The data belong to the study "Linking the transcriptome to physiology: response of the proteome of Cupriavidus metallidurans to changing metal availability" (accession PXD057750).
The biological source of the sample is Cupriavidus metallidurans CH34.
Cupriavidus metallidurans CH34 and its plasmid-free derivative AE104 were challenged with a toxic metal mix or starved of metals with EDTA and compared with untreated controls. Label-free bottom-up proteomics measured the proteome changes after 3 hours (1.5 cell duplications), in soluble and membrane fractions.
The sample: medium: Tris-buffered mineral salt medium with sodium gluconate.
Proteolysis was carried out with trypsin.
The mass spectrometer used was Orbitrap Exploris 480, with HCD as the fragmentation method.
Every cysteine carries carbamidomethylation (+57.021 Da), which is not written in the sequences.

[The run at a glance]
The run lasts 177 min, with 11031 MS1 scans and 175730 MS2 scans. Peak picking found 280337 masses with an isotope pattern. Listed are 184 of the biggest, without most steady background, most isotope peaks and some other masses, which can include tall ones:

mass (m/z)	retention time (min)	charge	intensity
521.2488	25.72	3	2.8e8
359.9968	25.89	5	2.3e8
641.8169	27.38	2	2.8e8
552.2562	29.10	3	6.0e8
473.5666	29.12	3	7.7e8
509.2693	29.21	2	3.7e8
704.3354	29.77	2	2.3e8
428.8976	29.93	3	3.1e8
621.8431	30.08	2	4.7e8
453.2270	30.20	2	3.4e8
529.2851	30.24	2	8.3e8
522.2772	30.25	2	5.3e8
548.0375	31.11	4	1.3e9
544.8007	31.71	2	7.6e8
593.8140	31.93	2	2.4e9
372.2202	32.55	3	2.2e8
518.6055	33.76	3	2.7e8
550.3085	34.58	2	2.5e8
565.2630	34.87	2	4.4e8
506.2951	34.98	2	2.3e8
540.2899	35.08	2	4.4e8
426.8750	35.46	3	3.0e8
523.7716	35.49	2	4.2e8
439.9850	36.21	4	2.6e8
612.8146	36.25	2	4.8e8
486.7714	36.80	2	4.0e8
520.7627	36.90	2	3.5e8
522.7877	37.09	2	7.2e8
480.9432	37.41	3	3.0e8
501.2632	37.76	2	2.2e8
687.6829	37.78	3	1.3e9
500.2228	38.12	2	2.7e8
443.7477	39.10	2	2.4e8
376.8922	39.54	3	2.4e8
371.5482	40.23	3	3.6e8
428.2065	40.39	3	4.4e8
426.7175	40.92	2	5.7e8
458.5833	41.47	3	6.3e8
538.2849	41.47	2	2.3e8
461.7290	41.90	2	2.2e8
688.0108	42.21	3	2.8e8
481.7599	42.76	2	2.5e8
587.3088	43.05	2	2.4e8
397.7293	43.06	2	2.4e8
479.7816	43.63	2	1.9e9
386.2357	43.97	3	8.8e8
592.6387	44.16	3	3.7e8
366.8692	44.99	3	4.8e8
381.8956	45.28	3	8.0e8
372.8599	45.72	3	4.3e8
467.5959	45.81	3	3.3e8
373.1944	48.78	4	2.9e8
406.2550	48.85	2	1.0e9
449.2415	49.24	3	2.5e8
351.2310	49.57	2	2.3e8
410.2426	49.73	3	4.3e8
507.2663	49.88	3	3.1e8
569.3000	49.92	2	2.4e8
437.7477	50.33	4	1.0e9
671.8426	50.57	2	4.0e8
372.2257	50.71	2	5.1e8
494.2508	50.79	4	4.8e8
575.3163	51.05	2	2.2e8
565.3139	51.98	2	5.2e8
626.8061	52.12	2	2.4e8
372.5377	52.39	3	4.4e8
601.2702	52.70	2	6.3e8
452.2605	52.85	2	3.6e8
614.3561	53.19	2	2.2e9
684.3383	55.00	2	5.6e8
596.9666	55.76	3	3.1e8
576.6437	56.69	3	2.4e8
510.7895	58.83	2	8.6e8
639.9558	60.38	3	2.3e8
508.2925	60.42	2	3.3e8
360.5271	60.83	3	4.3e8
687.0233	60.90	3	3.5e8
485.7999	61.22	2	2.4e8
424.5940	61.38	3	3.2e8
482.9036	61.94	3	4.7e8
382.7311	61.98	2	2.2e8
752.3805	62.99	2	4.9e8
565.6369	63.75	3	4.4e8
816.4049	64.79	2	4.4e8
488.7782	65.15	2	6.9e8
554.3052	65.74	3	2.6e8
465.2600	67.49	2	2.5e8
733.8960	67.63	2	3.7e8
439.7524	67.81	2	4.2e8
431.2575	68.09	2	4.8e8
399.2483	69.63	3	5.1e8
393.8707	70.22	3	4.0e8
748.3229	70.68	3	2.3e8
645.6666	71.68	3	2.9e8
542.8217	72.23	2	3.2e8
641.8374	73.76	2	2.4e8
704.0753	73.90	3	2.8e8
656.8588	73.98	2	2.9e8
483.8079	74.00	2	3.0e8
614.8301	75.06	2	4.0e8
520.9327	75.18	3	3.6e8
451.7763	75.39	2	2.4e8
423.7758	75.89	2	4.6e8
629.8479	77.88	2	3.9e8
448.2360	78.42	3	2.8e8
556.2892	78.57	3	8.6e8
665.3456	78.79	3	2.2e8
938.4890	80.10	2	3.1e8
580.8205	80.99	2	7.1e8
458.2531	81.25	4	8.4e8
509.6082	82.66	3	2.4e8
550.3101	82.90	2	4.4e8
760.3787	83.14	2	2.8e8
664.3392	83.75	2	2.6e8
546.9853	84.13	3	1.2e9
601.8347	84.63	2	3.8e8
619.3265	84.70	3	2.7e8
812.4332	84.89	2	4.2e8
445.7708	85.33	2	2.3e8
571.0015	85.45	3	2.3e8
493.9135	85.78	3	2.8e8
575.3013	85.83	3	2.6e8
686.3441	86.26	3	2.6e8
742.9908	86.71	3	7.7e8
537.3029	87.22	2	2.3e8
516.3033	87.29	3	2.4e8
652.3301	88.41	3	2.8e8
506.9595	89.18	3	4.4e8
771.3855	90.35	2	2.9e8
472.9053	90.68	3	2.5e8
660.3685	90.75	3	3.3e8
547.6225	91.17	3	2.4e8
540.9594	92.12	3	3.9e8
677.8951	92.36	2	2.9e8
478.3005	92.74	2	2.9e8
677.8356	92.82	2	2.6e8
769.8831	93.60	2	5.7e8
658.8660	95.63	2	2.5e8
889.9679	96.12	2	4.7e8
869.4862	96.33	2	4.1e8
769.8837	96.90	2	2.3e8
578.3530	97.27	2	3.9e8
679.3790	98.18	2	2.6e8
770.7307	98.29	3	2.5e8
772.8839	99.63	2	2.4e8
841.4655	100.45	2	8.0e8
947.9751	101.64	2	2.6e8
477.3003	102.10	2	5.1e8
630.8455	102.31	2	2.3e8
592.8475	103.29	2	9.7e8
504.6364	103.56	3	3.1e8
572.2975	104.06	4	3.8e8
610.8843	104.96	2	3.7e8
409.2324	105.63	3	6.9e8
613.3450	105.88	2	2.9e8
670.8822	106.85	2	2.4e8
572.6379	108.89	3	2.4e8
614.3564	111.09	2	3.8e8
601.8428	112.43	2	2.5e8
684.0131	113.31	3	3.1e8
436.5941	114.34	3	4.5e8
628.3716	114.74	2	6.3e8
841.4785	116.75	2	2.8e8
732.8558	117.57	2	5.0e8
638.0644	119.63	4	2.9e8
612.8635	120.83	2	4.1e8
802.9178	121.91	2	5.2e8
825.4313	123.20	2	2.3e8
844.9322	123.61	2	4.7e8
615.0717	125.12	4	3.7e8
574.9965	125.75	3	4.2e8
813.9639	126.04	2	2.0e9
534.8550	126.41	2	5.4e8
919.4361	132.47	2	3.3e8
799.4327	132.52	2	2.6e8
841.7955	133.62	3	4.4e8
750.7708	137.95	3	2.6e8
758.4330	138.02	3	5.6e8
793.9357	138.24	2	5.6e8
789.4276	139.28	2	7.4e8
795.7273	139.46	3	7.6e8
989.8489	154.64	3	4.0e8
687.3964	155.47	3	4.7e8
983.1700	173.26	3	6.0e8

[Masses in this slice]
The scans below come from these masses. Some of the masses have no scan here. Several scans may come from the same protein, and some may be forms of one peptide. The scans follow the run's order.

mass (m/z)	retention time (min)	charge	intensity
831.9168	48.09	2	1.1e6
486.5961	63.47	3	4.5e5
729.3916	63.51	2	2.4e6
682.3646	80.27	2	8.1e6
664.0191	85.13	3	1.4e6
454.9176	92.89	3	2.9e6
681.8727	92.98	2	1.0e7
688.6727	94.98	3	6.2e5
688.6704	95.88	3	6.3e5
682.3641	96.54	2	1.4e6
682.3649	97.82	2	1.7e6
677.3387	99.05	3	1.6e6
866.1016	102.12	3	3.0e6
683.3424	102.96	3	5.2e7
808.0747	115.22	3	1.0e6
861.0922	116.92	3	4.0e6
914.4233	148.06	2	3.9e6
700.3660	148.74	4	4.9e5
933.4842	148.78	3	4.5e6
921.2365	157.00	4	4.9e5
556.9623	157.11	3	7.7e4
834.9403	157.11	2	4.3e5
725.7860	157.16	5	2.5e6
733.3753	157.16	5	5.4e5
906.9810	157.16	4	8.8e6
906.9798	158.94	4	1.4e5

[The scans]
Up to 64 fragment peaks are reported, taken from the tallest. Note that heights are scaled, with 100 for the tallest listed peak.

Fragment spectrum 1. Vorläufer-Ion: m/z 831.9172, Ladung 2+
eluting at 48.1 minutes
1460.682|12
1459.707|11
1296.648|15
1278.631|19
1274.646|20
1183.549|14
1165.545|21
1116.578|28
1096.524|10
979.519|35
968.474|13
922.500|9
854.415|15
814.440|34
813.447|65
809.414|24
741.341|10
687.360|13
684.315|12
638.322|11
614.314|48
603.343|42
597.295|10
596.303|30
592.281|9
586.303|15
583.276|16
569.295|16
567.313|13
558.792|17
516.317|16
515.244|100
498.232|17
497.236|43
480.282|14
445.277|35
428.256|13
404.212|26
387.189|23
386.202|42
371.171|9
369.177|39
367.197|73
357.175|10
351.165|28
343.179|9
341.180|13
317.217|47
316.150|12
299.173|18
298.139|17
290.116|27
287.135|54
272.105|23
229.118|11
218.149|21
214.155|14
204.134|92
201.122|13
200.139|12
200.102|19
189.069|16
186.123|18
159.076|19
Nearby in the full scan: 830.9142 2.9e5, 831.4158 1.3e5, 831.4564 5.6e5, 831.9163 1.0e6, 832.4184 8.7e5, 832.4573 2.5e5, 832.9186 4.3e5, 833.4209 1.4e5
Best match: MGTVGTHGINQSLYGK
Reliability: 99%
Alternative assignments: none close
Source protein: Extra-cytoplasmic Solute Receptor protein (bug, Q1LIK9)
Peak identities: 186.123 [y2-H2O], 189.069 [b2], 204.134 [y2], 272.105 [b3-H2O], 290.116 [b3], 367.197 [y3], 371.171 [b8++], 480.282 [y4], 558.792 [y10++], 567.313 [y5], 583.276 [b12-H2O++], 592.281 [b12++], 684.315 [b7], 687.360 [y13++], 741.341 [b8], 809.414 [y7], 854.415 [b9], 922.500 [y8], 968.474 [b10], 979.519 [y9], 1096.524 [b11], 1116.578 [y10], 1165.545 [b12-H2O], 1183.549 [b12], 1274.646 [y12], 1278.631 [b13-H2O], 1296.648 [b13], 1459.707 [b14]

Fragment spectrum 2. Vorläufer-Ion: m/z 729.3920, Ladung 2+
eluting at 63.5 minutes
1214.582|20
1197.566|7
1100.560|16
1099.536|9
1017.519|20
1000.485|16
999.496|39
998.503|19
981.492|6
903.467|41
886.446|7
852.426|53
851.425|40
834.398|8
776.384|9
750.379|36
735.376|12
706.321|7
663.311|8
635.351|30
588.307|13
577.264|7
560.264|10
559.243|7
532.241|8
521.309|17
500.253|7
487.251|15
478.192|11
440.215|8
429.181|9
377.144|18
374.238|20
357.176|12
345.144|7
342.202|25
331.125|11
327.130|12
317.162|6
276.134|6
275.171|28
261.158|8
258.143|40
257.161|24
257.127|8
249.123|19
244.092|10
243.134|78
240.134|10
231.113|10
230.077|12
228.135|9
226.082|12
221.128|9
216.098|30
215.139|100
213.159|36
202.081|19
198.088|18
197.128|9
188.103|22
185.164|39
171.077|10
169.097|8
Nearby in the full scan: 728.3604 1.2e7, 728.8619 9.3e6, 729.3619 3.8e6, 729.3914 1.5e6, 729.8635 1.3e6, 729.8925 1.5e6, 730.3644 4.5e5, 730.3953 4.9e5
Best match: VLEVNPAFAQQNK
Reliability: 99%
Alternative assignments: none close
Source protein: Extra-cytoplasmic Solute Receptor protein (bug, Q1LIK9)
Peak identities: 185.164 [a2], 213.159 [b2], 261.158 [y2], 342.202 [b3], 440.215 [internal-EVNP], 588.307 [y5], 735.376 [y6], 886.446 [y8-NH3], 903.467 [y8], 1000.485 [y9-NH3], 1017.519 [y9]

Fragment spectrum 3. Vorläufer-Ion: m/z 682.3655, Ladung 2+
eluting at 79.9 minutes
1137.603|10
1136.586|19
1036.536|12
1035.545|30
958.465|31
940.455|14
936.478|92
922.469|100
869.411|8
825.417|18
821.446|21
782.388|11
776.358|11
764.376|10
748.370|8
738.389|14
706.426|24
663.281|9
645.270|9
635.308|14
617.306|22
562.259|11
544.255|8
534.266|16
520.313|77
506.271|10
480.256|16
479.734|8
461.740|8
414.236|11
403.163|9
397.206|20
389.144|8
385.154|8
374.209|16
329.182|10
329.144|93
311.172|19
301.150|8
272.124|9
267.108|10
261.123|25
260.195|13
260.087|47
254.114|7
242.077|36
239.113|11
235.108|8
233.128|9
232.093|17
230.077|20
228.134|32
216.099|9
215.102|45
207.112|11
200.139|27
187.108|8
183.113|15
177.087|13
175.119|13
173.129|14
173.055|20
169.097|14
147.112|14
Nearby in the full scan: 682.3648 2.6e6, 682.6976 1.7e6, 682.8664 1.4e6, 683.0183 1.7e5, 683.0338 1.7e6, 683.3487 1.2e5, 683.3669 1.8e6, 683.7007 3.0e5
Best match: INTVN[Deamidated]DLIAYAR
Reliability: 99%
Alternative assignments: none close
Source protein: Extra-cytoplasmic Solute Receptor protein (bug, Q1LIK9)
Peak identities: 175.119 [y1], 200.139 [a2], 228.134 [b2], 311.172 [b3-H2O], 329.182 [b3], 480.256 [y4], 617.306 [y11-NH3++], 706.426 [y6], 821.446 [y7], 936.478 [y8], 1035.545 [y9], 1136.586 [y10]

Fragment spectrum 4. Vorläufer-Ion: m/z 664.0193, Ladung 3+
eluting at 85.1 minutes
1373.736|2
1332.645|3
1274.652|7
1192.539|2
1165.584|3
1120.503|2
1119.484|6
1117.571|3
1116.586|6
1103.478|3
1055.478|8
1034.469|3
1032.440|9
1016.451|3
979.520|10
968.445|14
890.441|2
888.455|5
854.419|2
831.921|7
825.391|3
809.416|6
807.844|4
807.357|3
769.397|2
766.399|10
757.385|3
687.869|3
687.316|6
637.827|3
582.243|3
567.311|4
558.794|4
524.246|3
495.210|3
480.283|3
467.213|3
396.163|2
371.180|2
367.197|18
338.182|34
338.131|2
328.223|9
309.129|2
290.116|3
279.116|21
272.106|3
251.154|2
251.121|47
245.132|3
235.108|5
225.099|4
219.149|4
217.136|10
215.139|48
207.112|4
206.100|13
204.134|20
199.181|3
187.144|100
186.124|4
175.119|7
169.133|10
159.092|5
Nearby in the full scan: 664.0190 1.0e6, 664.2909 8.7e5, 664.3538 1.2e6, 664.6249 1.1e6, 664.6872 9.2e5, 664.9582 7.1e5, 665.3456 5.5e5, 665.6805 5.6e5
Compared with scan 1, the neutral mass is about 327.22 Da heavier. Recurring here: scan 1's y3, y4, y5, y7, y9, y10, y10++ and y12.
Best match: TLLMGTVGTHGINQSLYGK
Reliability: 99%
Alternative assignments: none close
Source protein: Extra-cytoplasmic Solute Receptor protein (bug, Q1LIK9)
Peak identities: 186.124 [y2-H2O], 187.144 [a2], 204.134 [y2], 215.139 [b2], 217.136 [internal-LM-CO], 245.132 [internal-LM], 272.106 [internal-MGT-H2O], 290.116 [internal-MGT], 328.223 [b3], 367.197 [y3], 480.283 [y4], 558.794 [y10++], 567.311 [y5], 637.827 [y12++], 757.385 [y15-H2O++], 766.399 [y15++], 809.416 [y7], 831.921 [y16++], 888.455 [y17++], 979.520 [y9], 1116.586 [y10], 1274.652 [y12], 1373.736 [y13]

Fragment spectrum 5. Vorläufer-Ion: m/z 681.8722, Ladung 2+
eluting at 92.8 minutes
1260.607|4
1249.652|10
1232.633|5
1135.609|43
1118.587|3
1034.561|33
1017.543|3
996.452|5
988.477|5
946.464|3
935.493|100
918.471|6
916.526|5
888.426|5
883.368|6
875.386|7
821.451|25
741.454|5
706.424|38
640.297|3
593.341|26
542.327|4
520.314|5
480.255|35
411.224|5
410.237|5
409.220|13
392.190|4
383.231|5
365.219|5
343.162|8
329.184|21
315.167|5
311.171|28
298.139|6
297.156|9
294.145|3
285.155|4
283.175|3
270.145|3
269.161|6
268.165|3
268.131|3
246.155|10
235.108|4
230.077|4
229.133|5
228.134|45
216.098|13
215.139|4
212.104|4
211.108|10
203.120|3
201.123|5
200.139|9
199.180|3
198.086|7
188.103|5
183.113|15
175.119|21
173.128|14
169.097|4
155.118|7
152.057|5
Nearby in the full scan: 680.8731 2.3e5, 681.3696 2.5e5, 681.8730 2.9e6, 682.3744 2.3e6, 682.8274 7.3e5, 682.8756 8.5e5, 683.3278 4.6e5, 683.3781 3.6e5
Against scan 3, the neutral mass is about 0.99 Da lighter. The peaks in common include that scan's b2, b3, y1, y4, y6 and y7. Moved by the same mass: scan 3's y8 to 935.493, y9 to 1034.561, y10 to 1135.609.
Best match: INTVNDLIAYAR
Reliability: 99%
Alternative assignments: none close
Source protein: Extra-cytoplasmic Solute Receptor protein (bug, Q1LIK9)
Peak identities: 173.128 [internal-TV-CO], 175.119 [y1], 183.113 [internal-TV-H2O], 188.103 [internal-NT-CO], 198.086 [internal-NT-H2O], 200.139 [a2], 201.123 [internal-TV], 211.108 [b2-NH3], 216.098 [internal-NT], 228.134 [b2], 230.077 [internal-ND], 235.108 [internal-AY], 246.155 [y2], 297.156 [internal-NTV-H2O], 311.171 [b3-H2O], 315.167 [internal-NTV], 329.184 [b3], 343.162 [internal-NDL], 392.190 [y3-NH3], 409.220 [y3], 410.237 [b4-H2O], 480.255 [y4], 593.341 [y5], 640.297 [b6-NH3], 706.424 [y6], 821.451 [y7], 918.471 [y8-NH3], 935.493 [y8], 1017.543 [y9-NH3], 1034.561 [y9], 1118.587 [y10-NH3], 1135.609 [y10], 1232.633 [y11-NH3], 1249.652 [y11]

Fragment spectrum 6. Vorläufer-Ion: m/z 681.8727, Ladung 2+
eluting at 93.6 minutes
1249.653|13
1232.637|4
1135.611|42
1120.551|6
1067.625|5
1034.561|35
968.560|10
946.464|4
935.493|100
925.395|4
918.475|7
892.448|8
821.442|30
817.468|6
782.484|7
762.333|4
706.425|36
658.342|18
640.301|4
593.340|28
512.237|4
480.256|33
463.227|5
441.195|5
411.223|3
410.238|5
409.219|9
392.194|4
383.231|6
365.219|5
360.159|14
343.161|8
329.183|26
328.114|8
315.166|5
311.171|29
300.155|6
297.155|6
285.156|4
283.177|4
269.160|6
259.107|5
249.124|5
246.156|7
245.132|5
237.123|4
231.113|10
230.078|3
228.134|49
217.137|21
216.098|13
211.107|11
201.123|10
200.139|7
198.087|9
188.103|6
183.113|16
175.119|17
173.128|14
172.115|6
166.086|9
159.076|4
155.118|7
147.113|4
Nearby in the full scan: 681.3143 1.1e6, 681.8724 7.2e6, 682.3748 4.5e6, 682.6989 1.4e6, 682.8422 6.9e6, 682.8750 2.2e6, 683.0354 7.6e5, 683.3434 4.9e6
The same precursor as scan 5. The peaks in common include scan 5's y3, y4, y5, y6, y8, y9, y10 and y11.
Best match: INTVNDLIAYAR
Reliability: 99%
Alternative assignments: none close
Source protein: Extra-cytoplasmic Solute Receptor protein (bug, Q1LIK9)
Peak identities: 173.128 [internal-TV-CO], 175.119 [y1], 183.113 [internal-TV-H2O], 188.103 [internal-NT-CO], 198.087 [internal-NT-H2O], 200.139 [a2], 201.123 [internal-TV], 211.107 [b2-NH3], 216.098 [internal-NT], 228.134 [b2], 230.078 [internal-ND], 246.156 [y2], 297.155 [internal-NTV-H2O], 311.171 [b3-H2O], 315.166 [internal-NTV], 329.183 [b3], 343.161 [internal-NDL], 392.194 [y3-NH3], 409.219 [y3], 410.238 [b4-H2O], 463.227 [y4-NH3], 480.256 [y4], 593.340 [y5], 706.425 [y6], 918.475 [y8-NH3], 935.493 [y8], 1034.561 [y9], 1135.611 [y10], 1232.637 [y11-NH3], 1249.653 [y11]

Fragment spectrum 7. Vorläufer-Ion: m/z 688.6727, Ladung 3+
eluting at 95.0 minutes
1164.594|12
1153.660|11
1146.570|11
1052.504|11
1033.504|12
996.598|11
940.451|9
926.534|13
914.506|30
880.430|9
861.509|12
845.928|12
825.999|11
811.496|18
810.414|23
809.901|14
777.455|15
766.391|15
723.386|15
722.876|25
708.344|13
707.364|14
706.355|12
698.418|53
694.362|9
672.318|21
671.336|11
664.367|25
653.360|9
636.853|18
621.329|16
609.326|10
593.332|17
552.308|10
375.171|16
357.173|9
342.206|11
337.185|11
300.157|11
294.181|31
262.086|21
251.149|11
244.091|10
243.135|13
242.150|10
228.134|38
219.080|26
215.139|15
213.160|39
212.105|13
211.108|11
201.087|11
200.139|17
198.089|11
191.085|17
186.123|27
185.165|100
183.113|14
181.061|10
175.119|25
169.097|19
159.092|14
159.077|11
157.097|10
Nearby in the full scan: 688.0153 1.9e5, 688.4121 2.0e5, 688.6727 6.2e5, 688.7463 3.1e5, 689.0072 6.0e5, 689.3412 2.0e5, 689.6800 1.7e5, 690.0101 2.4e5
Best match: LNM[Oxidation]ASSGN[Deamidated]GTSIHLAGELFK
Reliability: 98%
Alternative assignments: none close
Source protein: Extra-cytoplasmic Solute Receptor protein (bug, Q1LIK9)
Peak identities: 200.139 [a2], 211.108 [b2-NH3], 228.134 [b2], 242.150 [internal-LAG], 294.181 [y2], 300.157 [internal-GEL], 375.171 [b3], 593.332 [y5], 636.853 [y12++], 664.367 [y6], 694.362 [y13++], 722.876 [y14++], 766.391 [y15++], 777.455 [y7], 809.901 [y16++], 914.506 [y8]

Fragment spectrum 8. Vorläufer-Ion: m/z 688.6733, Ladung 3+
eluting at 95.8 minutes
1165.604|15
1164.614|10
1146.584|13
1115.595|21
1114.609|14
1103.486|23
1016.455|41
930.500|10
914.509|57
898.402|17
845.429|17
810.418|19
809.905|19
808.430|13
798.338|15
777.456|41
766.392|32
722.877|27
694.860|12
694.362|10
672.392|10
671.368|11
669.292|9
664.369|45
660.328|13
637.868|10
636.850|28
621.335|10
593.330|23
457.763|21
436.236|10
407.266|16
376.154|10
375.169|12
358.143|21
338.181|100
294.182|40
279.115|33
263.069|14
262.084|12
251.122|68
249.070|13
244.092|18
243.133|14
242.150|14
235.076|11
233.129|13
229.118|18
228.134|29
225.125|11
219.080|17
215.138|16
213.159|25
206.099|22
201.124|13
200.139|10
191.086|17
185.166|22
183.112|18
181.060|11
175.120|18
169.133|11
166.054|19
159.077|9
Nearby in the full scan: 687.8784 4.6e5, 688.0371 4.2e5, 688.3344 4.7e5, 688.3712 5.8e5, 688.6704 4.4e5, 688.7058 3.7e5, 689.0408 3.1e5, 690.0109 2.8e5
Same precursor as scan 7. The peaks in common include scan 7's y6, y7, y8, y12++, y13++, y14++, y15++ and y16++.
Best match: LNM[Oxidation]ASSGN[Deamidated]GTSIHLAGELFK
Reliability: 98%
Alternative assignments: none close
Source protein: Extra-cytoplasmic Solute Receptor protein (bug, Q1LIK9)
Peak identities: 200.139 [a2], 228.134 [b2], 242.150 [internal-LAG], 294.182 [y2], 338.181 [internal-SIH], 358.143 [b3-NH3], 375.169 [b3], 407.266 [y3], 457.763 [y8++], 593.330 [y5], 636.850 [y12++], 664.369 [y6], 694.362 [y13++], 694.860 [y13++ 13C], 722.877 [y14++], 766.392 [y15++], 777.456 [y7], 809.905 [y16++], 845.429 [y17++], 914.509 [y8], 1114.609 [y10]

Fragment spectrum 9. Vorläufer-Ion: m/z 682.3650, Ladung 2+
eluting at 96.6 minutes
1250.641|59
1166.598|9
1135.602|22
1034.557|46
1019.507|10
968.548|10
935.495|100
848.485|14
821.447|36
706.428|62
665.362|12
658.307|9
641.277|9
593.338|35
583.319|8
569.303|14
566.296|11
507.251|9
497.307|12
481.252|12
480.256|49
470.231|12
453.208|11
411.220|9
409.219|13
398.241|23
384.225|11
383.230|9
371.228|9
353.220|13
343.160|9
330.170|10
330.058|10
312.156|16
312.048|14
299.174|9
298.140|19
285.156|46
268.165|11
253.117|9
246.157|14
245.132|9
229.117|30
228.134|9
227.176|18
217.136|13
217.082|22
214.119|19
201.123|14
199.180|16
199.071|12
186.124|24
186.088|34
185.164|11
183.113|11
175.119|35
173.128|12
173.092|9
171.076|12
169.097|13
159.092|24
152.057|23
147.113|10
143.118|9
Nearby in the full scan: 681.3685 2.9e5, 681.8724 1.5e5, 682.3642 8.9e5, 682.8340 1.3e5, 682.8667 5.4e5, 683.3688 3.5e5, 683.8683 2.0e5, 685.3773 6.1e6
The same precursor as scan 3, but 17 min later. A modification may sit on another residue here, which would move the fragments between the two sites. Shared peaks include scan 3's y1, y4, y6 and y7.
Best match: IN[Deamidated]TVNDLIAYAR
Reliability: 99%
Alternative assignments: none close
Source protein: Extra-cytoplasmic Solute Receptor protein (bug, Q1LIK9)
Peak identities: 175.119 [y1], 186.124 [internal-VN-CO], 199.071 [internal-N[Deamidated]T-H2O], 199.180 [internal-LI-CO], 201.123 [a2], 214.119 [internal-VN], 217.082 [internal-N[Deamidated]T], 227.176 [internal-LI], 229.117 [b2], 246.157 [y2], 312.156 [b3-H2O], 330.170 [b3], 343.160 [internal-NDL], 409.219 [y3], 411.220 [b4-H2O], 480.256 [y4], 593.338 [y5], 641.277 [b6-NH3], 658.307 [b6], 706.428 [y6], 821.447 [y7], 935.495 [y8], 1034.557 [y9], 1135.602 [y10], 1250.641 [y11]

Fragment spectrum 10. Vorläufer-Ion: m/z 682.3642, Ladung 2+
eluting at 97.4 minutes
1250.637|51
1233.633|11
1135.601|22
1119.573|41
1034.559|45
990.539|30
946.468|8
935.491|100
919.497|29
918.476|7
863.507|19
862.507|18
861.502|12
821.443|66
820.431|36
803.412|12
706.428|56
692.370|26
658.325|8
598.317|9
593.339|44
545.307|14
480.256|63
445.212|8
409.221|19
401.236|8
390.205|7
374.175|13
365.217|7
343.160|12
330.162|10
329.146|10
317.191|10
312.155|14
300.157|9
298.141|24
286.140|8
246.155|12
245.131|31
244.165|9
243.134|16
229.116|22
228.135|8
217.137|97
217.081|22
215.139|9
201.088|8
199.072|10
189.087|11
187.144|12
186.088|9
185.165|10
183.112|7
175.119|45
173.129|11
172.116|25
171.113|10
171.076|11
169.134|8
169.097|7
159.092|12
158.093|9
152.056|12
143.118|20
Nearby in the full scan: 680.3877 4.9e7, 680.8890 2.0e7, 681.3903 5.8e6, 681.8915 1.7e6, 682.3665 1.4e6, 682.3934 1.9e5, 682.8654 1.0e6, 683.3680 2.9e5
Same precursor as scan 9. Recurring here: that scan's y4, y5, y6, y7, y8, y9, y10 and y11.
Best match: IN[Deamidated]TVNDLIAYAR
Reliability: 99%
Alternative assignments: none close
Source protein: Extra-cytoplasmic Solute Receptor protein (bug, Q1LIK9)
Peak identities: 158.093 [y1-NH3], 175.119 [y1], 189.087 [internal-N[Deamidated]T-CO], 199.072 [internal-N[Deamidated]T-H2O], 217.081 [internal-N[Deamidated]T], 229.116 [b2], 246.155 [y2], 312.155 [b3-H2O], 329.146 [internal-VND], 330.162 [b3], 343.160 [internal-NDL], 409.221 [y3], 480.256 [y4], 593.339 [y5], 706.428 [y6], 821.443 [y7], 918.476 [y8-NH3], 935.491 [y8], 1034.559 [y9], 1135.601 [y10], 1250.637 [y11]

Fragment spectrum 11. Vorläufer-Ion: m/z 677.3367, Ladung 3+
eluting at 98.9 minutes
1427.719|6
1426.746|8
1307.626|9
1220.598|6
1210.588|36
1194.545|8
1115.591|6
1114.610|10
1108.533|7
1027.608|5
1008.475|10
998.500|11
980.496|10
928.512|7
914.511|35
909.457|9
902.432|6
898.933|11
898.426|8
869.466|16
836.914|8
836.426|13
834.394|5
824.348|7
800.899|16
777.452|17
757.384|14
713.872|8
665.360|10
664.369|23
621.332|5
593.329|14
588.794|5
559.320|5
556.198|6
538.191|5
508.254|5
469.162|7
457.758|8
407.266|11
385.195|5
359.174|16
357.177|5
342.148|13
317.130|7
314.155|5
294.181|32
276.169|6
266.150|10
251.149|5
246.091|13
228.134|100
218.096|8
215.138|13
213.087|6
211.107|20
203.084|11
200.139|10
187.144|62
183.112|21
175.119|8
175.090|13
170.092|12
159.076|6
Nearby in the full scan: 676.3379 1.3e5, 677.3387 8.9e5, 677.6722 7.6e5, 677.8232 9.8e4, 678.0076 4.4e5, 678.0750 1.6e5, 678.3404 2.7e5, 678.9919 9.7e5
Relative to scan 7, this peptide measures about 34.01 Da lighter. Recurring here: scan 7's b2, y2, y5, y6, y7 and y8.
Best match: LNMASSGN[Ammonia-loss]GTSIHLAGELFK
Reliability: 70%
Alternative assignments: another sequence or form (confidence 30%)
Source protein: Extra-cytoplasmic Solute Receptor protein (bug, Q1LIK9), if the peptide is right
Peak identities: 159.076 [internal-AS], 175.090 [internal-MA-CO], 200.139 [a2], 203.084 [internal-MA], 211.107 [b2-NH3], 218.096 [internal-NM-CO], 228.134 [b2], 246.091 [internal-NM], 251.149 [internal-IH], 276.169 [y2-H2O], 294.181 [y2], 317.130 [internal-NMA], 342.148 [b3-NH3], 359.174 [b3], 407.266 [y3], 457.758 [y8++], 593.329 [y5], 664.369 [y6], 713.872 [y14++], 757.384 [y15++], 777.452 [y7], 800.899 [y16++], 836.426 [y17++], 914.511 [y8], 1027.608 [y9], 1114.610 [y10], 1426.746 [y14]

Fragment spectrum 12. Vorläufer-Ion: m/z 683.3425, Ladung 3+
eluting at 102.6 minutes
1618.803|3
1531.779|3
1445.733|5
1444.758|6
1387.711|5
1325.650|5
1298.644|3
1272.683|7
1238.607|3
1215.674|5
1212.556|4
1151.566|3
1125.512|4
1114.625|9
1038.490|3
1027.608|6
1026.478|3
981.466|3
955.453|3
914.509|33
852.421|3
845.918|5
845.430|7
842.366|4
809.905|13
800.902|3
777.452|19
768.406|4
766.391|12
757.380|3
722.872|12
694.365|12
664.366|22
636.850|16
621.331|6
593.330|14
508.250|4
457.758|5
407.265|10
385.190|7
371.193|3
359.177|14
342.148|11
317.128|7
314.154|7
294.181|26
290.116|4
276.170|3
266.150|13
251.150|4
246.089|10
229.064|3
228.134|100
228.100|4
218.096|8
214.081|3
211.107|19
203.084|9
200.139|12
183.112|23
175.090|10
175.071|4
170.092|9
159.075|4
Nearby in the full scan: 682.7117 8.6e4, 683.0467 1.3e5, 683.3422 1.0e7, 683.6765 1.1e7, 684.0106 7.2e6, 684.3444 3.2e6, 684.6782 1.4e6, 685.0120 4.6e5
Relative to scan 7, the neutral mass is about 15.99 Da lighter. The peaks in common include scan 7's y6, y7, y8, y12++, y13++, y14++, y15++ and y16++. Moved by the same mass: scan 7's b3 to 359.177.
Best match: LNMASSGN[Deamidated]GTSIHLAGELFK
Reliability: 99%
Alternative assignments: none close
Source protein: Extra-cytoplasmic Solute Receptor protein (bug, Q1LIK9)
Peak identities: 159.075 [internal-AS], 175.071 [internal-SS], 175.090 [internal-MA-CO], 200.139 [a2], 203.084 [internal-MA], 211.107 [b2-NH3], 218.096 [internal-NM-CO], 228.134 [b2], 246.089 [internal-NM], 251.150 [internal-IH], 276.170 [y2-H2O], 290.116 [internal-MAS], 294.181 [y2], 317.128 [internal-NMA], 342.148 [b3-NH3], 359.177 [b3], 371.193 [internal-LAGE], 407.265 [y3], 457.758 [y8++], 593.330 [y5], 636.850 [y12++], 664.366 [y6], 694.365 [y13++], 722.872 [y14++], 757.380 [y15-H2O++], 766.391 [y15++], 777.452 [y7], 800.902 [y16-H2O++], 809.905 [y16++], 845.430 [y17++], 914.509 [y8], 1114.625 [y10], 1215.674 [y11], 1272.683 [y12], 1387.711 [y13], 1444.758 [y14], 1531.779 [y15], 1618.803 [y16]

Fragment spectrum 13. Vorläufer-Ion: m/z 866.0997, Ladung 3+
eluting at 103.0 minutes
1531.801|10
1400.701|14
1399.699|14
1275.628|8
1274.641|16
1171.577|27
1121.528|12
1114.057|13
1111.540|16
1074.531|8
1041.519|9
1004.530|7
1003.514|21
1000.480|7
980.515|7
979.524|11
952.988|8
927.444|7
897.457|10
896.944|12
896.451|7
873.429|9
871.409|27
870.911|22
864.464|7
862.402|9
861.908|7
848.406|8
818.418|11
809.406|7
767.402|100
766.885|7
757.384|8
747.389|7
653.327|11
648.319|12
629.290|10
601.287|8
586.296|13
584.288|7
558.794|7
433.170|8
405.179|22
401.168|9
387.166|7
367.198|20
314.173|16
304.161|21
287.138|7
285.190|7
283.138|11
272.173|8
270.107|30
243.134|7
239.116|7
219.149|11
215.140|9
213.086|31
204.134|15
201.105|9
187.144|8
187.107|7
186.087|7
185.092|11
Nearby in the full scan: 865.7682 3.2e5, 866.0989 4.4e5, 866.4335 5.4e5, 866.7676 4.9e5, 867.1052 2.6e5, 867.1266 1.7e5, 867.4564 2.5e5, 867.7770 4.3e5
Compared with scan 4, the neutral mass is about 606.24 Da heavier. The peaks in common include that scan's y2, y3, y7, y9, y10++ and y12.
Best match: SAPDGYTLLM[Oxidation]GTVGTHGINQSLYGK
Reliability: 90%
Alternative assignments: none close
Source protein: Extra-cytoplasmic Solute Receptor protein (bug, Q1LIK9)
Peak identities: 187.107 [y2-NH3], 204.134 [y2], 367.198 [y3], 558.794 [y10++], 757.384 [y15-H2O++], 809.406 [y7], 896.451 [y17++], 952.988 [y18++], 979.524 [y9], 1003.514 [y19++], 1274.641 [y12], 1531.801 [y15]

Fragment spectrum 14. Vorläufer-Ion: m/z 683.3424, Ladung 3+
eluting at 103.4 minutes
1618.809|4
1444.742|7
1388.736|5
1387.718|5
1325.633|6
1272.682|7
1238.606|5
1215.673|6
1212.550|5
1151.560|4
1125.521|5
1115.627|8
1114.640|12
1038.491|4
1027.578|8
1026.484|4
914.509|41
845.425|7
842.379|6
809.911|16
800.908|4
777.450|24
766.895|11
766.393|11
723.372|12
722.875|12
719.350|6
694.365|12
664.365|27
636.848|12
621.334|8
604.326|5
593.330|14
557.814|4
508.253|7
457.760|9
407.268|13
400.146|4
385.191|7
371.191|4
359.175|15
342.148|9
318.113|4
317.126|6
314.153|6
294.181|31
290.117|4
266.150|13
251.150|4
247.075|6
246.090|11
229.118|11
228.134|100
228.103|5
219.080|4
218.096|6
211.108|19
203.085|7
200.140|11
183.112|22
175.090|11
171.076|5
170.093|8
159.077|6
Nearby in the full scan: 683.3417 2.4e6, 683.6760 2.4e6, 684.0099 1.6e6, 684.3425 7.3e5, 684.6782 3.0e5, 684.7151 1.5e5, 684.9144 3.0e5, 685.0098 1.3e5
The same precursor as scan 12. The peaks in common include scan 12's y13, y13++, y14, y14++, y15++, y16, y16++ and y17++.
Best match: LNMASSGN[Deamidated]GTSIHLAGELFK
Reliability: 99%
Alternative assignments: none close
Source protein: Extra-cytoplasmic Solute Receptor protein (bug, Q1LIK9)
Peak identities: 159.077 [internal-AS], 175.090 [internal-MA-CO], 200.140 [a2], 203.085 [internal-MA], 211.108 [b2-NH3], 218.096 [internal-NM-CO], 228.134 [b2], 246.090 [internal-NM], 251.150 [internal-IH], 290.117 [internal-MAS], 294.181 [y2], 317.126 [internal-NMA], 342.148 [b3-NH3], 359.175 [b3], 371.191 [internal-LAGE], 407.268 [y3], 457.760 [y8++], 557.814 [y10++], 593.330 [y5], 636.848 [y12++], 664.365 [y6], 694.365 [y13++], 719.350 [b15-H2O++], 722.875 [y14++], 723.372 [y14++ 13C], 766.393 [y15++], 766.895 [y15++ 13C], 777.450 [y7], 800.908 [y16-H2O++], 809.911 [y16++], 845.425 [y17++], 914.509 [y8], 1215.673 [y11], 1272.682 [y12], 1387.718 [y13], 1444.742 [y14], 1618.809 [y16]

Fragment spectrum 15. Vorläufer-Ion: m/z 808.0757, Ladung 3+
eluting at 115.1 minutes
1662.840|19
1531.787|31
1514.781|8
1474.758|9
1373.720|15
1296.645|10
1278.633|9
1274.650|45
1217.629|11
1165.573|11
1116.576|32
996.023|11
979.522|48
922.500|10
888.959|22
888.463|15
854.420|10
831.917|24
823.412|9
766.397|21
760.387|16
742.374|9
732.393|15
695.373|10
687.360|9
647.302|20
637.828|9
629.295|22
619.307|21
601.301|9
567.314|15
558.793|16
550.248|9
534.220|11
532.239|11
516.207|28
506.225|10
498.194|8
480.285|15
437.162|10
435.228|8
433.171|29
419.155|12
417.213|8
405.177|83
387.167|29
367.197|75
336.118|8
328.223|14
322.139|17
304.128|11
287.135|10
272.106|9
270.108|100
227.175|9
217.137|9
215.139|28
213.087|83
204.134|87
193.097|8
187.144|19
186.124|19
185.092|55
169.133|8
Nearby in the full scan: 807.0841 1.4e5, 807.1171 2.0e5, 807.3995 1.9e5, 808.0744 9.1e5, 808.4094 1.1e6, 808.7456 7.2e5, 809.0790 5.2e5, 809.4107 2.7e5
Compared with scan 4, the neutral mass is about 432.17 Da heavier. Shared peaks include scan 4's y10, y10++, y12, y12++, y13, y15++, y16++ and y17++. Moved by the same mass: scan 4's b2 to 647.302 (b6 here), b3 to 760.387 (b7 here).
Best match: PDGYTLLMGTVGTHGINQSLYGK
Reliability: 99%
Alternative assignments: none close
Source protein: Extra-cytoplasmic Solute Receptor protein (bug, Q1LIK9)
Peak identities: 185.092 [a2], 186.124 [y2-H2O], 187.144 [internal-TL-CO], 204.134 [y2], 213.087 [b2], 215.139 [internal-TL], 227.175 [internal-LL], 270.108 [b3], 304.128 [internal-GYT-H2O], 322.139 [internal-GYT], 328.223 [internal-TLL], 336.118 [internal-DGY], 367.197 [y3], 405.177 [a4], 433.171 [b4], 480.285 [y4], 506.225 [a5], 516.207 [b5-H2O], 534.220 [b5], 558.793 [y10++], 567.314 [y5], 619.307 [a6], 629.295 [b6-H2O], 637.828 [y12++], 647.302 [b6], 687.360 [y13++], 695.373 [y6], 732.393 [a7], 742.374 [b7-H2O], 760.387 [b7], 766.397 [y15++], 823.412 [y16-NH3++], 831.917 [y16++], 888.463 [y17++], 888.959 [y17++ 13C], 922.500 [y8], 979.522 [y9], 1116.576 [y10], 1217.629 [y11], 1274.650 [y12], 1373.720 [y13], 1474.758 [y14], 1531.787 [y15], 1662.840 [y16]

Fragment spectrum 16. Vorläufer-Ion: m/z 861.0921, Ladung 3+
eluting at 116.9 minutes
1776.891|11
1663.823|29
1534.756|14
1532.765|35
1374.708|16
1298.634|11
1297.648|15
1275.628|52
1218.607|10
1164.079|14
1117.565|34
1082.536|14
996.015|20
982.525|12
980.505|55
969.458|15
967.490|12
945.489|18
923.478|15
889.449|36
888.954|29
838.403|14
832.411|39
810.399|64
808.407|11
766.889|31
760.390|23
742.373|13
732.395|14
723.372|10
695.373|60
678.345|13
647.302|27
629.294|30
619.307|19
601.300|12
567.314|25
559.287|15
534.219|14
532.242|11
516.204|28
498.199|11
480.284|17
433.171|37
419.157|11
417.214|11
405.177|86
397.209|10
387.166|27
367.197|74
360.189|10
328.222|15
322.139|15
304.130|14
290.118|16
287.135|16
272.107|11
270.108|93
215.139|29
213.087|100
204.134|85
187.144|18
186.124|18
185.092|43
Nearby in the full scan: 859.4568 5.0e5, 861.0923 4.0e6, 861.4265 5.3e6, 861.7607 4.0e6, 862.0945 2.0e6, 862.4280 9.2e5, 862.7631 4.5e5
Relative to scan 13, the neutral mass is about 15.02 Da lighter. The peaks in common include that scan's y2 and y3. Shifted by that mass, divided by the ion's charge: that scan's y17++ to 888.954, y18++ to 945.489, y19++ to 996.015.
Best match: SAPDGYTLLMGTVGTHGIN[Deamidated]QSLYGK
Reliability: 98%
Alternative assignments: none close
Source protein: Extra-cytoplasmic Solute Receptor protein (bug, Q1LIK9)
Peak identities: 185.092 [internal-PD-CO], 186.124 [y2-H2O], 187.144 [internal-TL-CO], 204.134 [y2], 213.087 [internal-PD], 215.139 [internal-TL], 270.108 [internal-PDG], 272.107 [internal-MGT-H2O], 290.118 [internal-MGT], 304.130 [internal-GYT-H2O], 322.139 [internal-GYT], 328.222 [internal-TLL], 367.197 [y3], 433.171 [internal-PDGY], 480.284 [y4], 534.219 [internal-PDGYT], 559.287 [y10++], 567.314 [y5], 601.300 [y11-NH3++], 647.302 [internal-PDGYTL], 678.345 [y6-NH3], 695.373 [y6], 766.889 [y15++], 808.407 [y23+++], 810.399 [y7], 832.411 [y16++], 888.954 [y17++], 889.449 [y17++ 13C], 923.478 [y8], 945.489 [y18++], 980.505 [y9], 996.015 [y19++], 1117.565 [y10], 1218.607 [y11], 1275.628 [y12], 1374.708 [y13], 1532.765 [y15], 1663.823 [y16], 1776.891 [y17]

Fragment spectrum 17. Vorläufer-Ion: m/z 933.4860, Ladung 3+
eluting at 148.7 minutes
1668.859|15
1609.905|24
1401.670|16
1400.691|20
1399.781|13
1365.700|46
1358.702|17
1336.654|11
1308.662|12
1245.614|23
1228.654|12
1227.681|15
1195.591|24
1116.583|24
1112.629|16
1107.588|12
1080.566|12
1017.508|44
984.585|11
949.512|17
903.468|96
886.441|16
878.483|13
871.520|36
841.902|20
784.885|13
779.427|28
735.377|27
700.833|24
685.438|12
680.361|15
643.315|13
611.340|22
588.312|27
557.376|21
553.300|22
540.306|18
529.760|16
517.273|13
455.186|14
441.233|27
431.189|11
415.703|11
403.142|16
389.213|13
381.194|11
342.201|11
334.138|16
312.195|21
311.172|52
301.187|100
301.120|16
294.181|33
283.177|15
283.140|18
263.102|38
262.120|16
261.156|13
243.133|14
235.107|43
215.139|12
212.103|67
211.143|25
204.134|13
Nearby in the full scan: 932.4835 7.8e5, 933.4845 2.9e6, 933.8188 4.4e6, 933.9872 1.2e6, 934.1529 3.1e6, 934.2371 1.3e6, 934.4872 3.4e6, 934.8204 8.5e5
Compared with scan 2, this peptide measures about 1340.67 Da heavier. The peaks in common include scan 2's y2, y5, y6, y8 and y9.
Best match: DFAPITEVASVPNVLEVNPAFAQQNK
Reliability: 99%
Alternative assignments: none close
Source protein: Extra-cytoplasmic Solute Receptor protein (bug, Q1LIK9)
Peak identities: 235.107 [a2], 261.156 [y2], 263.102 [b2], 283.140 [internal-NPA], 311.172 [internal-VPN], 334.138 [b3], 342.201 [internal-VLE], 389.213 [y3], 431.189 [b4], 441.233 [internal-PITE], 517.273 [y4], 540.306 [internal-PITEV], 553.300 [internal-PNVLE], 588.312 [y5], 611.340 [internal-PITEVA], 643.315 [internal-PAFAQQ], 735.377 [y6], 886.441 [y8-NH3], 903.468 [y8], 1017.508 [y9], 1116.583 [y10], 1245.614 [y11], 1358.702 [y12], 1668.859 [y15]
Probable second peptide in the scan: ATDDVGLDMAWAYGLIR (2+, m/z 933.96): 403.142 [b4], 878.483 [y7], 1080.566 [y9], 1195.591 [y10], 1365.700 [y12]

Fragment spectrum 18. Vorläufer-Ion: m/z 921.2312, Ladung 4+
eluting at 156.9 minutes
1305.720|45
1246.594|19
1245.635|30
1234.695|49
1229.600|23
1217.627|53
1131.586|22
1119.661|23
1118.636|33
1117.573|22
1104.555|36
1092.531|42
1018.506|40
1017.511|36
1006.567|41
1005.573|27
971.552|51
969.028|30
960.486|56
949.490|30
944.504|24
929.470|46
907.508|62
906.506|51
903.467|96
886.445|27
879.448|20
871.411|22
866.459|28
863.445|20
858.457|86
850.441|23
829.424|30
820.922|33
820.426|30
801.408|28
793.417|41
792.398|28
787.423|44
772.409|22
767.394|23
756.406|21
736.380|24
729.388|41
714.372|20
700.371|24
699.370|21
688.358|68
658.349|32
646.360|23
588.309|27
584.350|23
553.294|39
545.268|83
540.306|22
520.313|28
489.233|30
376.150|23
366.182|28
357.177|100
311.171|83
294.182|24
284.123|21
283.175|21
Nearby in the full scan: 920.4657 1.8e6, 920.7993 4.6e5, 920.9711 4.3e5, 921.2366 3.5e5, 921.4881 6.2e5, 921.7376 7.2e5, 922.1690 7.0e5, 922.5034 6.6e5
Best match: unknown

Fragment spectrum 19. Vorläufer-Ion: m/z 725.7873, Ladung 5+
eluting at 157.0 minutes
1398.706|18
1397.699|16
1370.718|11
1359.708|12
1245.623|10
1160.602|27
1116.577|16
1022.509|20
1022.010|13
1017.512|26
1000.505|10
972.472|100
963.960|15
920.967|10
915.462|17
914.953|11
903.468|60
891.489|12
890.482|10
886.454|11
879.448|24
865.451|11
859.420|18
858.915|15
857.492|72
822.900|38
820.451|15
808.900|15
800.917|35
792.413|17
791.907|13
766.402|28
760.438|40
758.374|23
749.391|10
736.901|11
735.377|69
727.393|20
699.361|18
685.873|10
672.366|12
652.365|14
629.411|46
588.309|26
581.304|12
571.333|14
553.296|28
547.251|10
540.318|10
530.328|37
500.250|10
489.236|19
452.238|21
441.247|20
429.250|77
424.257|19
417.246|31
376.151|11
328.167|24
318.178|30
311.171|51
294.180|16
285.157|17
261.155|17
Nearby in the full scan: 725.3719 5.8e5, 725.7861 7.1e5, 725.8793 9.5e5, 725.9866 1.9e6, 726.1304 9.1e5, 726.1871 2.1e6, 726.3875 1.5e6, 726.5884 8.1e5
Compared with scan 17, this peptide measures about 826.46 Da heavier. Recurring here: that scan's y2, y5, y6, y8, y9, y10 and y11. Moved by the same mass: scan 17's b3 to 1160.602 (b10 here).
Best match: LPYDPIKDFAPITEVASVPNVLEVNPAFAQQNK
Reliability: 90%
Alternative assignments: none close
Source protein: Extra-cytoplasmic Solute Receptor protein (bug, Q1LIK9)
Peak identities: 261.155 [y2], 311.171 [internal-VPN], 376.151 [internal-PYD], 424.257 [internal-PNVL], 429.250 [internal-FAPI], 452.238 [y8++], 489.236 [b4], 500.250 [y4-NH3], 553.296 [internal-PNVLE], 588.309 [y5], 652.365 [internal-PNVLEV], 685.873 [b12++], 699.361 [b6], 727.393 [b13-H2O++], 735.377 [y6], 791.907 [b14-H2O++], 792.413 [b14-NH3++], 800.917 [b14++], 886.454 [y8-NH3], 903.468 [y8], 920.967 [b17-NH3++], 1017.512 [y9], 1116.577 [y10], 1160.602 [b10], 1245.623 [y11], 1370.718 [b12]

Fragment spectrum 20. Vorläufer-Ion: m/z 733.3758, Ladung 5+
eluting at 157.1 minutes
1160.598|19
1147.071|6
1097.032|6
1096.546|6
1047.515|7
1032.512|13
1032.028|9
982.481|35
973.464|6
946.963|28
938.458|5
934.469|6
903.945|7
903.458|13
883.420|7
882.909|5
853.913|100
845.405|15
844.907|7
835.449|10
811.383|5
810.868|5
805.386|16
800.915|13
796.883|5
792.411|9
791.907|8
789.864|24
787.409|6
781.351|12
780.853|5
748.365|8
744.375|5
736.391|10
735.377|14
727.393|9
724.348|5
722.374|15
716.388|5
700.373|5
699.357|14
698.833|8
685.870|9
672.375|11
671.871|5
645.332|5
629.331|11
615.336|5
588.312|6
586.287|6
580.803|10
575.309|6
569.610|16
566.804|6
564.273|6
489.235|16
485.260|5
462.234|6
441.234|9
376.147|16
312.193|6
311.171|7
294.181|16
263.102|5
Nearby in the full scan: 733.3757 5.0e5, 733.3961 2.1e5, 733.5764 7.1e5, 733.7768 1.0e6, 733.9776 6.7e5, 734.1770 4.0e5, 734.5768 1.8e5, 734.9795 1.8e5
Against scan 19, the neutral mass is about 37.94 Da heavier. Recurring here: that scan's b4, b10, b12++, b14++, y5, y6 and y8.
Best match: LPYDPIKDFAPITEVASVPNVLEVNPAFAQQNK with a potassium ion in place of a proton (+37.956 Da); the site is not settled
Reliability: 90%
Alternative assignments: none close
Source protein: Extra-cytoplasmic Solute Receptor protein (bug, Q1LIK9)
Peak identities: 263.102 [internal-DF], 294.181 [internal-PIT-H2O], 311.171 [internal-VPN], 312.193 [internal-PIT], 376.147 [internal-PYD], 441.234 [internal-PITE], 462.234 [internal-KDFA], 489.235 [b4], 580.803 [b10++], 586.287 [b5], 588.312 [y5], 629.331 [b11++], 672.375 [internal-PIKDFA], 685.870 [b12++], 698.833 [y12++], 727.393 [b13-H2O++], 735.377 [y6], 736.391 [b13++], 748.365 [y13++], 791.907 [b14-H2O++], 792.411 [b14-NH3++], 796.883 [y14-NH3++], 800.915 [b14++], 805.386 [y14++], 844.907 [y15-H2O++], 845.405 [y15-NH3++], 853.913 [y15++], 903.458 [y8], 938.458 [y17-NH3++], 946.963 [y17++], 973.464 [y18-H2O++], 982.481 [y18++], 1032.028 [y19++], 1096.546 [y20++], 1147.071 [y21++], 1160.598 [b10]

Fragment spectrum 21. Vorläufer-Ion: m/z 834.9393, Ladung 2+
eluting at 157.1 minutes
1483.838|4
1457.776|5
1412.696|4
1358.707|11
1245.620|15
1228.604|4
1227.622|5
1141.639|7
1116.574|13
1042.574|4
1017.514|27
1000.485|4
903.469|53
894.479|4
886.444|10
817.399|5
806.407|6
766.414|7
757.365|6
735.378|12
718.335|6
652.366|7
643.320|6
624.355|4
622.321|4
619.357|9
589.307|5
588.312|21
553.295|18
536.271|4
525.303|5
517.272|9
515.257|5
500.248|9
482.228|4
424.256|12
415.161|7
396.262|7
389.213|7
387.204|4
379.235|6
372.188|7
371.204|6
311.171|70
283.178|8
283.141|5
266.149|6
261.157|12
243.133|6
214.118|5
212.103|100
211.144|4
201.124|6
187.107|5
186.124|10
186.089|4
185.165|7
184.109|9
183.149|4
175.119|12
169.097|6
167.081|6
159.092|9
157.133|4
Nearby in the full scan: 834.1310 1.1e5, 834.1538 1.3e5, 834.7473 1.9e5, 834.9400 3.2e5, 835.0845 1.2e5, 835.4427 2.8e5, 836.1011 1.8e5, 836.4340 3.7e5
Against scan 2, the neutral mass is about 211.09 Da heavier. Shared peaks include scan 2's y2, y5, y6, y8 and y9. Moved by the same mass: scan 2's b2 to 424.256 (b4 here), b3 to 553.295 (b5 here).
Best match: PNVLEVNPAFAQQNK
Reliability: 99%
Alternative assignments: none close
Source protein: Extra-cytoplasmic Solute Receptor protein (bug, Q1LIK9)
Peak identities: 169.097 [internal-PA], 184.109 [a2], 186.124 [internal-NV-CO], 212.103 [b2], 214.118 [internal-NV], 243.133 [internal-LE], 261.157 [y2], 283.141 [internal-NPA], 283.178 [a3], 311.171 [b3], 371.204 [y3-H2O], 372.188 [y3-NH3], 387.204 [internal-PAFA], 389.213 [y3], 396.262 [a4], 424.256 [b4], 500.248 [y4-NH3], 517.272 [y4], 525.303 [a5], 536.271 [b5-NH3], 553.295 [b5], 588.312 [y5], 643.320 [internal-PAFAQQ], 652.366 [b6], 735.378 [y6], 766.414 [b7], 806.407 [y7], 886.444 [y8-NH3], 903.469 [y8], 1000.485 [y9-NH3], 1017.514 [y9], 1116.574 [y10], 1227.622 [y11-H2O], 1228.604 [y11-NH3], 1245.620 [y11], 1358.707 [y12], 1457.776 [y13]

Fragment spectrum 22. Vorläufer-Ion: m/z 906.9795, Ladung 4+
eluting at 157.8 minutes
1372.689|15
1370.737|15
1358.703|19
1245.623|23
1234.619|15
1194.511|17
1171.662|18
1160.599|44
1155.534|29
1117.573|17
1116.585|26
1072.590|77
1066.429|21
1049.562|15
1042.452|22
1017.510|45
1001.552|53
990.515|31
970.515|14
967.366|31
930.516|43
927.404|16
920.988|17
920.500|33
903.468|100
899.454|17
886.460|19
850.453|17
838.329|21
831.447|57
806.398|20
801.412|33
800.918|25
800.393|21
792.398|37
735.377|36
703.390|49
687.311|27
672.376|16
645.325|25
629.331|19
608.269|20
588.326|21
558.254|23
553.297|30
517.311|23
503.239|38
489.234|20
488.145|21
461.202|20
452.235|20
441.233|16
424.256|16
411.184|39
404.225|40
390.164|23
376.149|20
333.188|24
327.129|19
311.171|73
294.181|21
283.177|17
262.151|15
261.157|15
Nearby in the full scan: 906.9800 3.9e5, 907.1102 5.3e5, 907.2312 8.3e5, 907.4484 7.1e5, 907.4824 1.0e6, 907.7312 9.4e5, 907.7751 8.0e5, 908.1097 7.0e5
Same neutral mass as scan 19, at another charge. Recurring here: that scan's b14++, y2, y6, y8, y8++, y9, y10 and y11.
Best match: LPYDPIKDFAPITEVASVPNVLEVNPAFAQQNK
Reliability: 90%
Alternative assignments: none close
Source protein: Extra-cytoplasmic Solute Receptor protein (bug, Q1LIK9)
Peak identities: 261.157 [y2], 311.171 [internal-VPN], 376.149 [internal-PYD], 424.256 [internal-PNVL], 441.233 [internal-PITE], 452.235 [y8++], 489.234 [b4], 553.297 [internal-PNVLE], 629.331 [b11++], 672.376 [internal-PIKDFA], 735.377 [y6], 792.398 [b14-NH3++], 800.918 [b14++], 801.412 [b14++ 13C], 850.453 [b15++], 903.468 [y8], 970.515 [b18-NH3++], 1017.510 [y9], 1116.585 [y10], 1160.599 [b10], 1245.623 [y11], 1358.703 [y12], 1370.737 [b12]
Probable second peptide in the scan: LAPEYAFPTPCDDAVAAVQWLAASR (3+, m/z 907.11): 262.151 [y2], 333.188 [y3], 404.225 [y4], 517.311 [y5], 645.325 [b6], 703.390 [y6], 831.447 [y7], 930.516 [y8], 1001.552 [y9], 1072.590 [y10], 1171.662 [y11]

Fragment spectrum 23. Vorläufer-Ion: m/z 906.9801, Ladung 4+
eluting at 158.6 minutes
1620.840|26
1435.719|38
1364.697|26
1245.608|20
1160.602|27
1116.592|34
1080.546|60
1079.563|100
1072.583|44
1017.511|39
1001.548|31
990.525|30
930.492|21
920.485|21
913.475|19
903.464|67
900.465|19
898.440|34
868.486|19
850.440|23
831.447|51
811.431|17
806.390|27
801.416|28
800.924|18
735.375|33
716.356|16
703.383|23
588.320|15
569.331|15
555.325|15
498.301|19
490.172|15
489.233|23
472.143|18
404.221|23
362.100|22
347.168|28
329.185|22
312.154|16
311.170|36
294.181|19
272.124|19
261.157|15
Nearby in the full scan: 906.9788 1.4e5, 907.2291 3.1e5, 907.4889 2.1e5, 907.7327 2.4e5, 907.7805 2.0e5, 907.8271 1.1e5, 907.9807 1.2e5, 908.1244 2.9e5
The same precursor as scan 22. The peaks in common include that scan's b14++, b15++, y2, y6, y8, y9, y10 and y11.
Best match: LPYDPIKDFAPITEVASVPNVLEVNPAFAQQNK
Reliability: 90%
Alternative assignments: none close
Source protein: Extra-cytoplasmic Solute Receptor protein (bug, Q1LIK9)
Peak identities: 261.157 [y2], 311.170 [internal-VPN], 489.233 [b4], 588.320 [y5], 735.375 [y6], 800.924 [b14++], 850.440 [b15++], 903.464 [y8], 920.485 [b17-H2O++], 1017.511 [y9], 1116.592 [y10], 1160.602 [b10], 1245.608 [y11]

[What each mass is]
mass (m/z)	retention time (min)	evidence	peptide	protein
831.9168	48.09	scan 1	MGTVGTHGINQSLYGK	bug
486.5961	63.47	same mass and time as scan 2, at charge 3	VLEVNPAFAQQNK	bug
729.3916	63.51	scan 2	VLEVNPAFAQQNK	bug
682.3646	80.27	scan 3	INTVN[Deamidated]DLIAYAR	bug
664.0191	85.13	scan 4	TLLMGTVGTHGINQSLYGK	bug
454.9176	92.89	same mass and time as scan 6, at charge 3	INTVNDLIAYAR	bug
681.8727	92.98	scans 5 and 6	INTVNDLIAYAR	bug
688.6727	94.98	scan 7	LNM[Oxidation]ASSGN[Deamidated]GTSIHLAGELFK	bug
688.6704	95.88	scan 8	LNM[Oxidation]ASSGN[Deamidated]GTSIHLAGELFK	bug
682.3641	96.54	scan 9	IN[Deamidated]TVNDLIAYAR	bug
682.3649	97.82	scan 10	IN[Deamidated]TVNDLIAYAR	bug
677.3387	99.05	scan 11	LNMASSGN[Ammonia-loss]GTSIHLAGELFK (uncertain)	bug, if the peptide is right
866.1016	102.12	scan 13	SAPDGYTLLM[Oxidation]GTVGTHGINQSLYGK	bug
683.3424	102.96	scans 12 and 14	LNMASSGN[Deamidated]GTSIHLAGELFK	bug
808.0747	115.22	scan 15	PDGYTLLMGTVGTHGINQSLYGK	bug
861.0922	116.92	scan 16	SAPDGYTLLMGTVGTHGIN[Deamidated]QSLYGK	bug
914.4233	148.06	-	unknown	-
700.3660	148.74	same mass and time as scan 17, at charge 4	DFAPITEVASVPNVLEVNPAFAQQNK	bug
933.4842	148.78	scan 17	DFAPITEVASVPNVLEVNPAFAQQNK	bug
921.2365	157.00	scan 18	unknown	-
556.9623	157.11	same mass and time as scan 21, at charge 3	PNVLEVNPAFAQQNK	bug
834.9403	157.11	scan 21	PNVLEVNPAFAQQNK	bug
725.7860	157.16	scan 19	LPYDPIKDFAPITEVASVPNVLEVNPAFAQQNK	bug
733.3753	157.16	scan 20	LPYDPIKDFAPITEVASVPNVLEVNPAFAQQNK with a potassium ion in place of a proton (+37.956 Da); the site is not settled	bug
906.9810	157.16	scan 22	LPYDPIKDFAPITEVASVPNVLEVNPAFAQQNK	bug
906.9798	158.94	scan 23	LPYDPIKDFAPITEVASVPNVLEVNPAFAQQNK	bug

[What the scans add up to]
- Scans 1, 2, 3, 4, 5, 6, 7, 8, 9, 10, 12, 13, 14, 15, 16, 17, 19, 20, 21, 22 and 23: 10 peptides of Extra-cytoplasmic Solute Receptor protein (bug, Q1LIK9). These scans cover residues 87-156 and 162-181 of its 333 residues. Scan 11 may belong here too.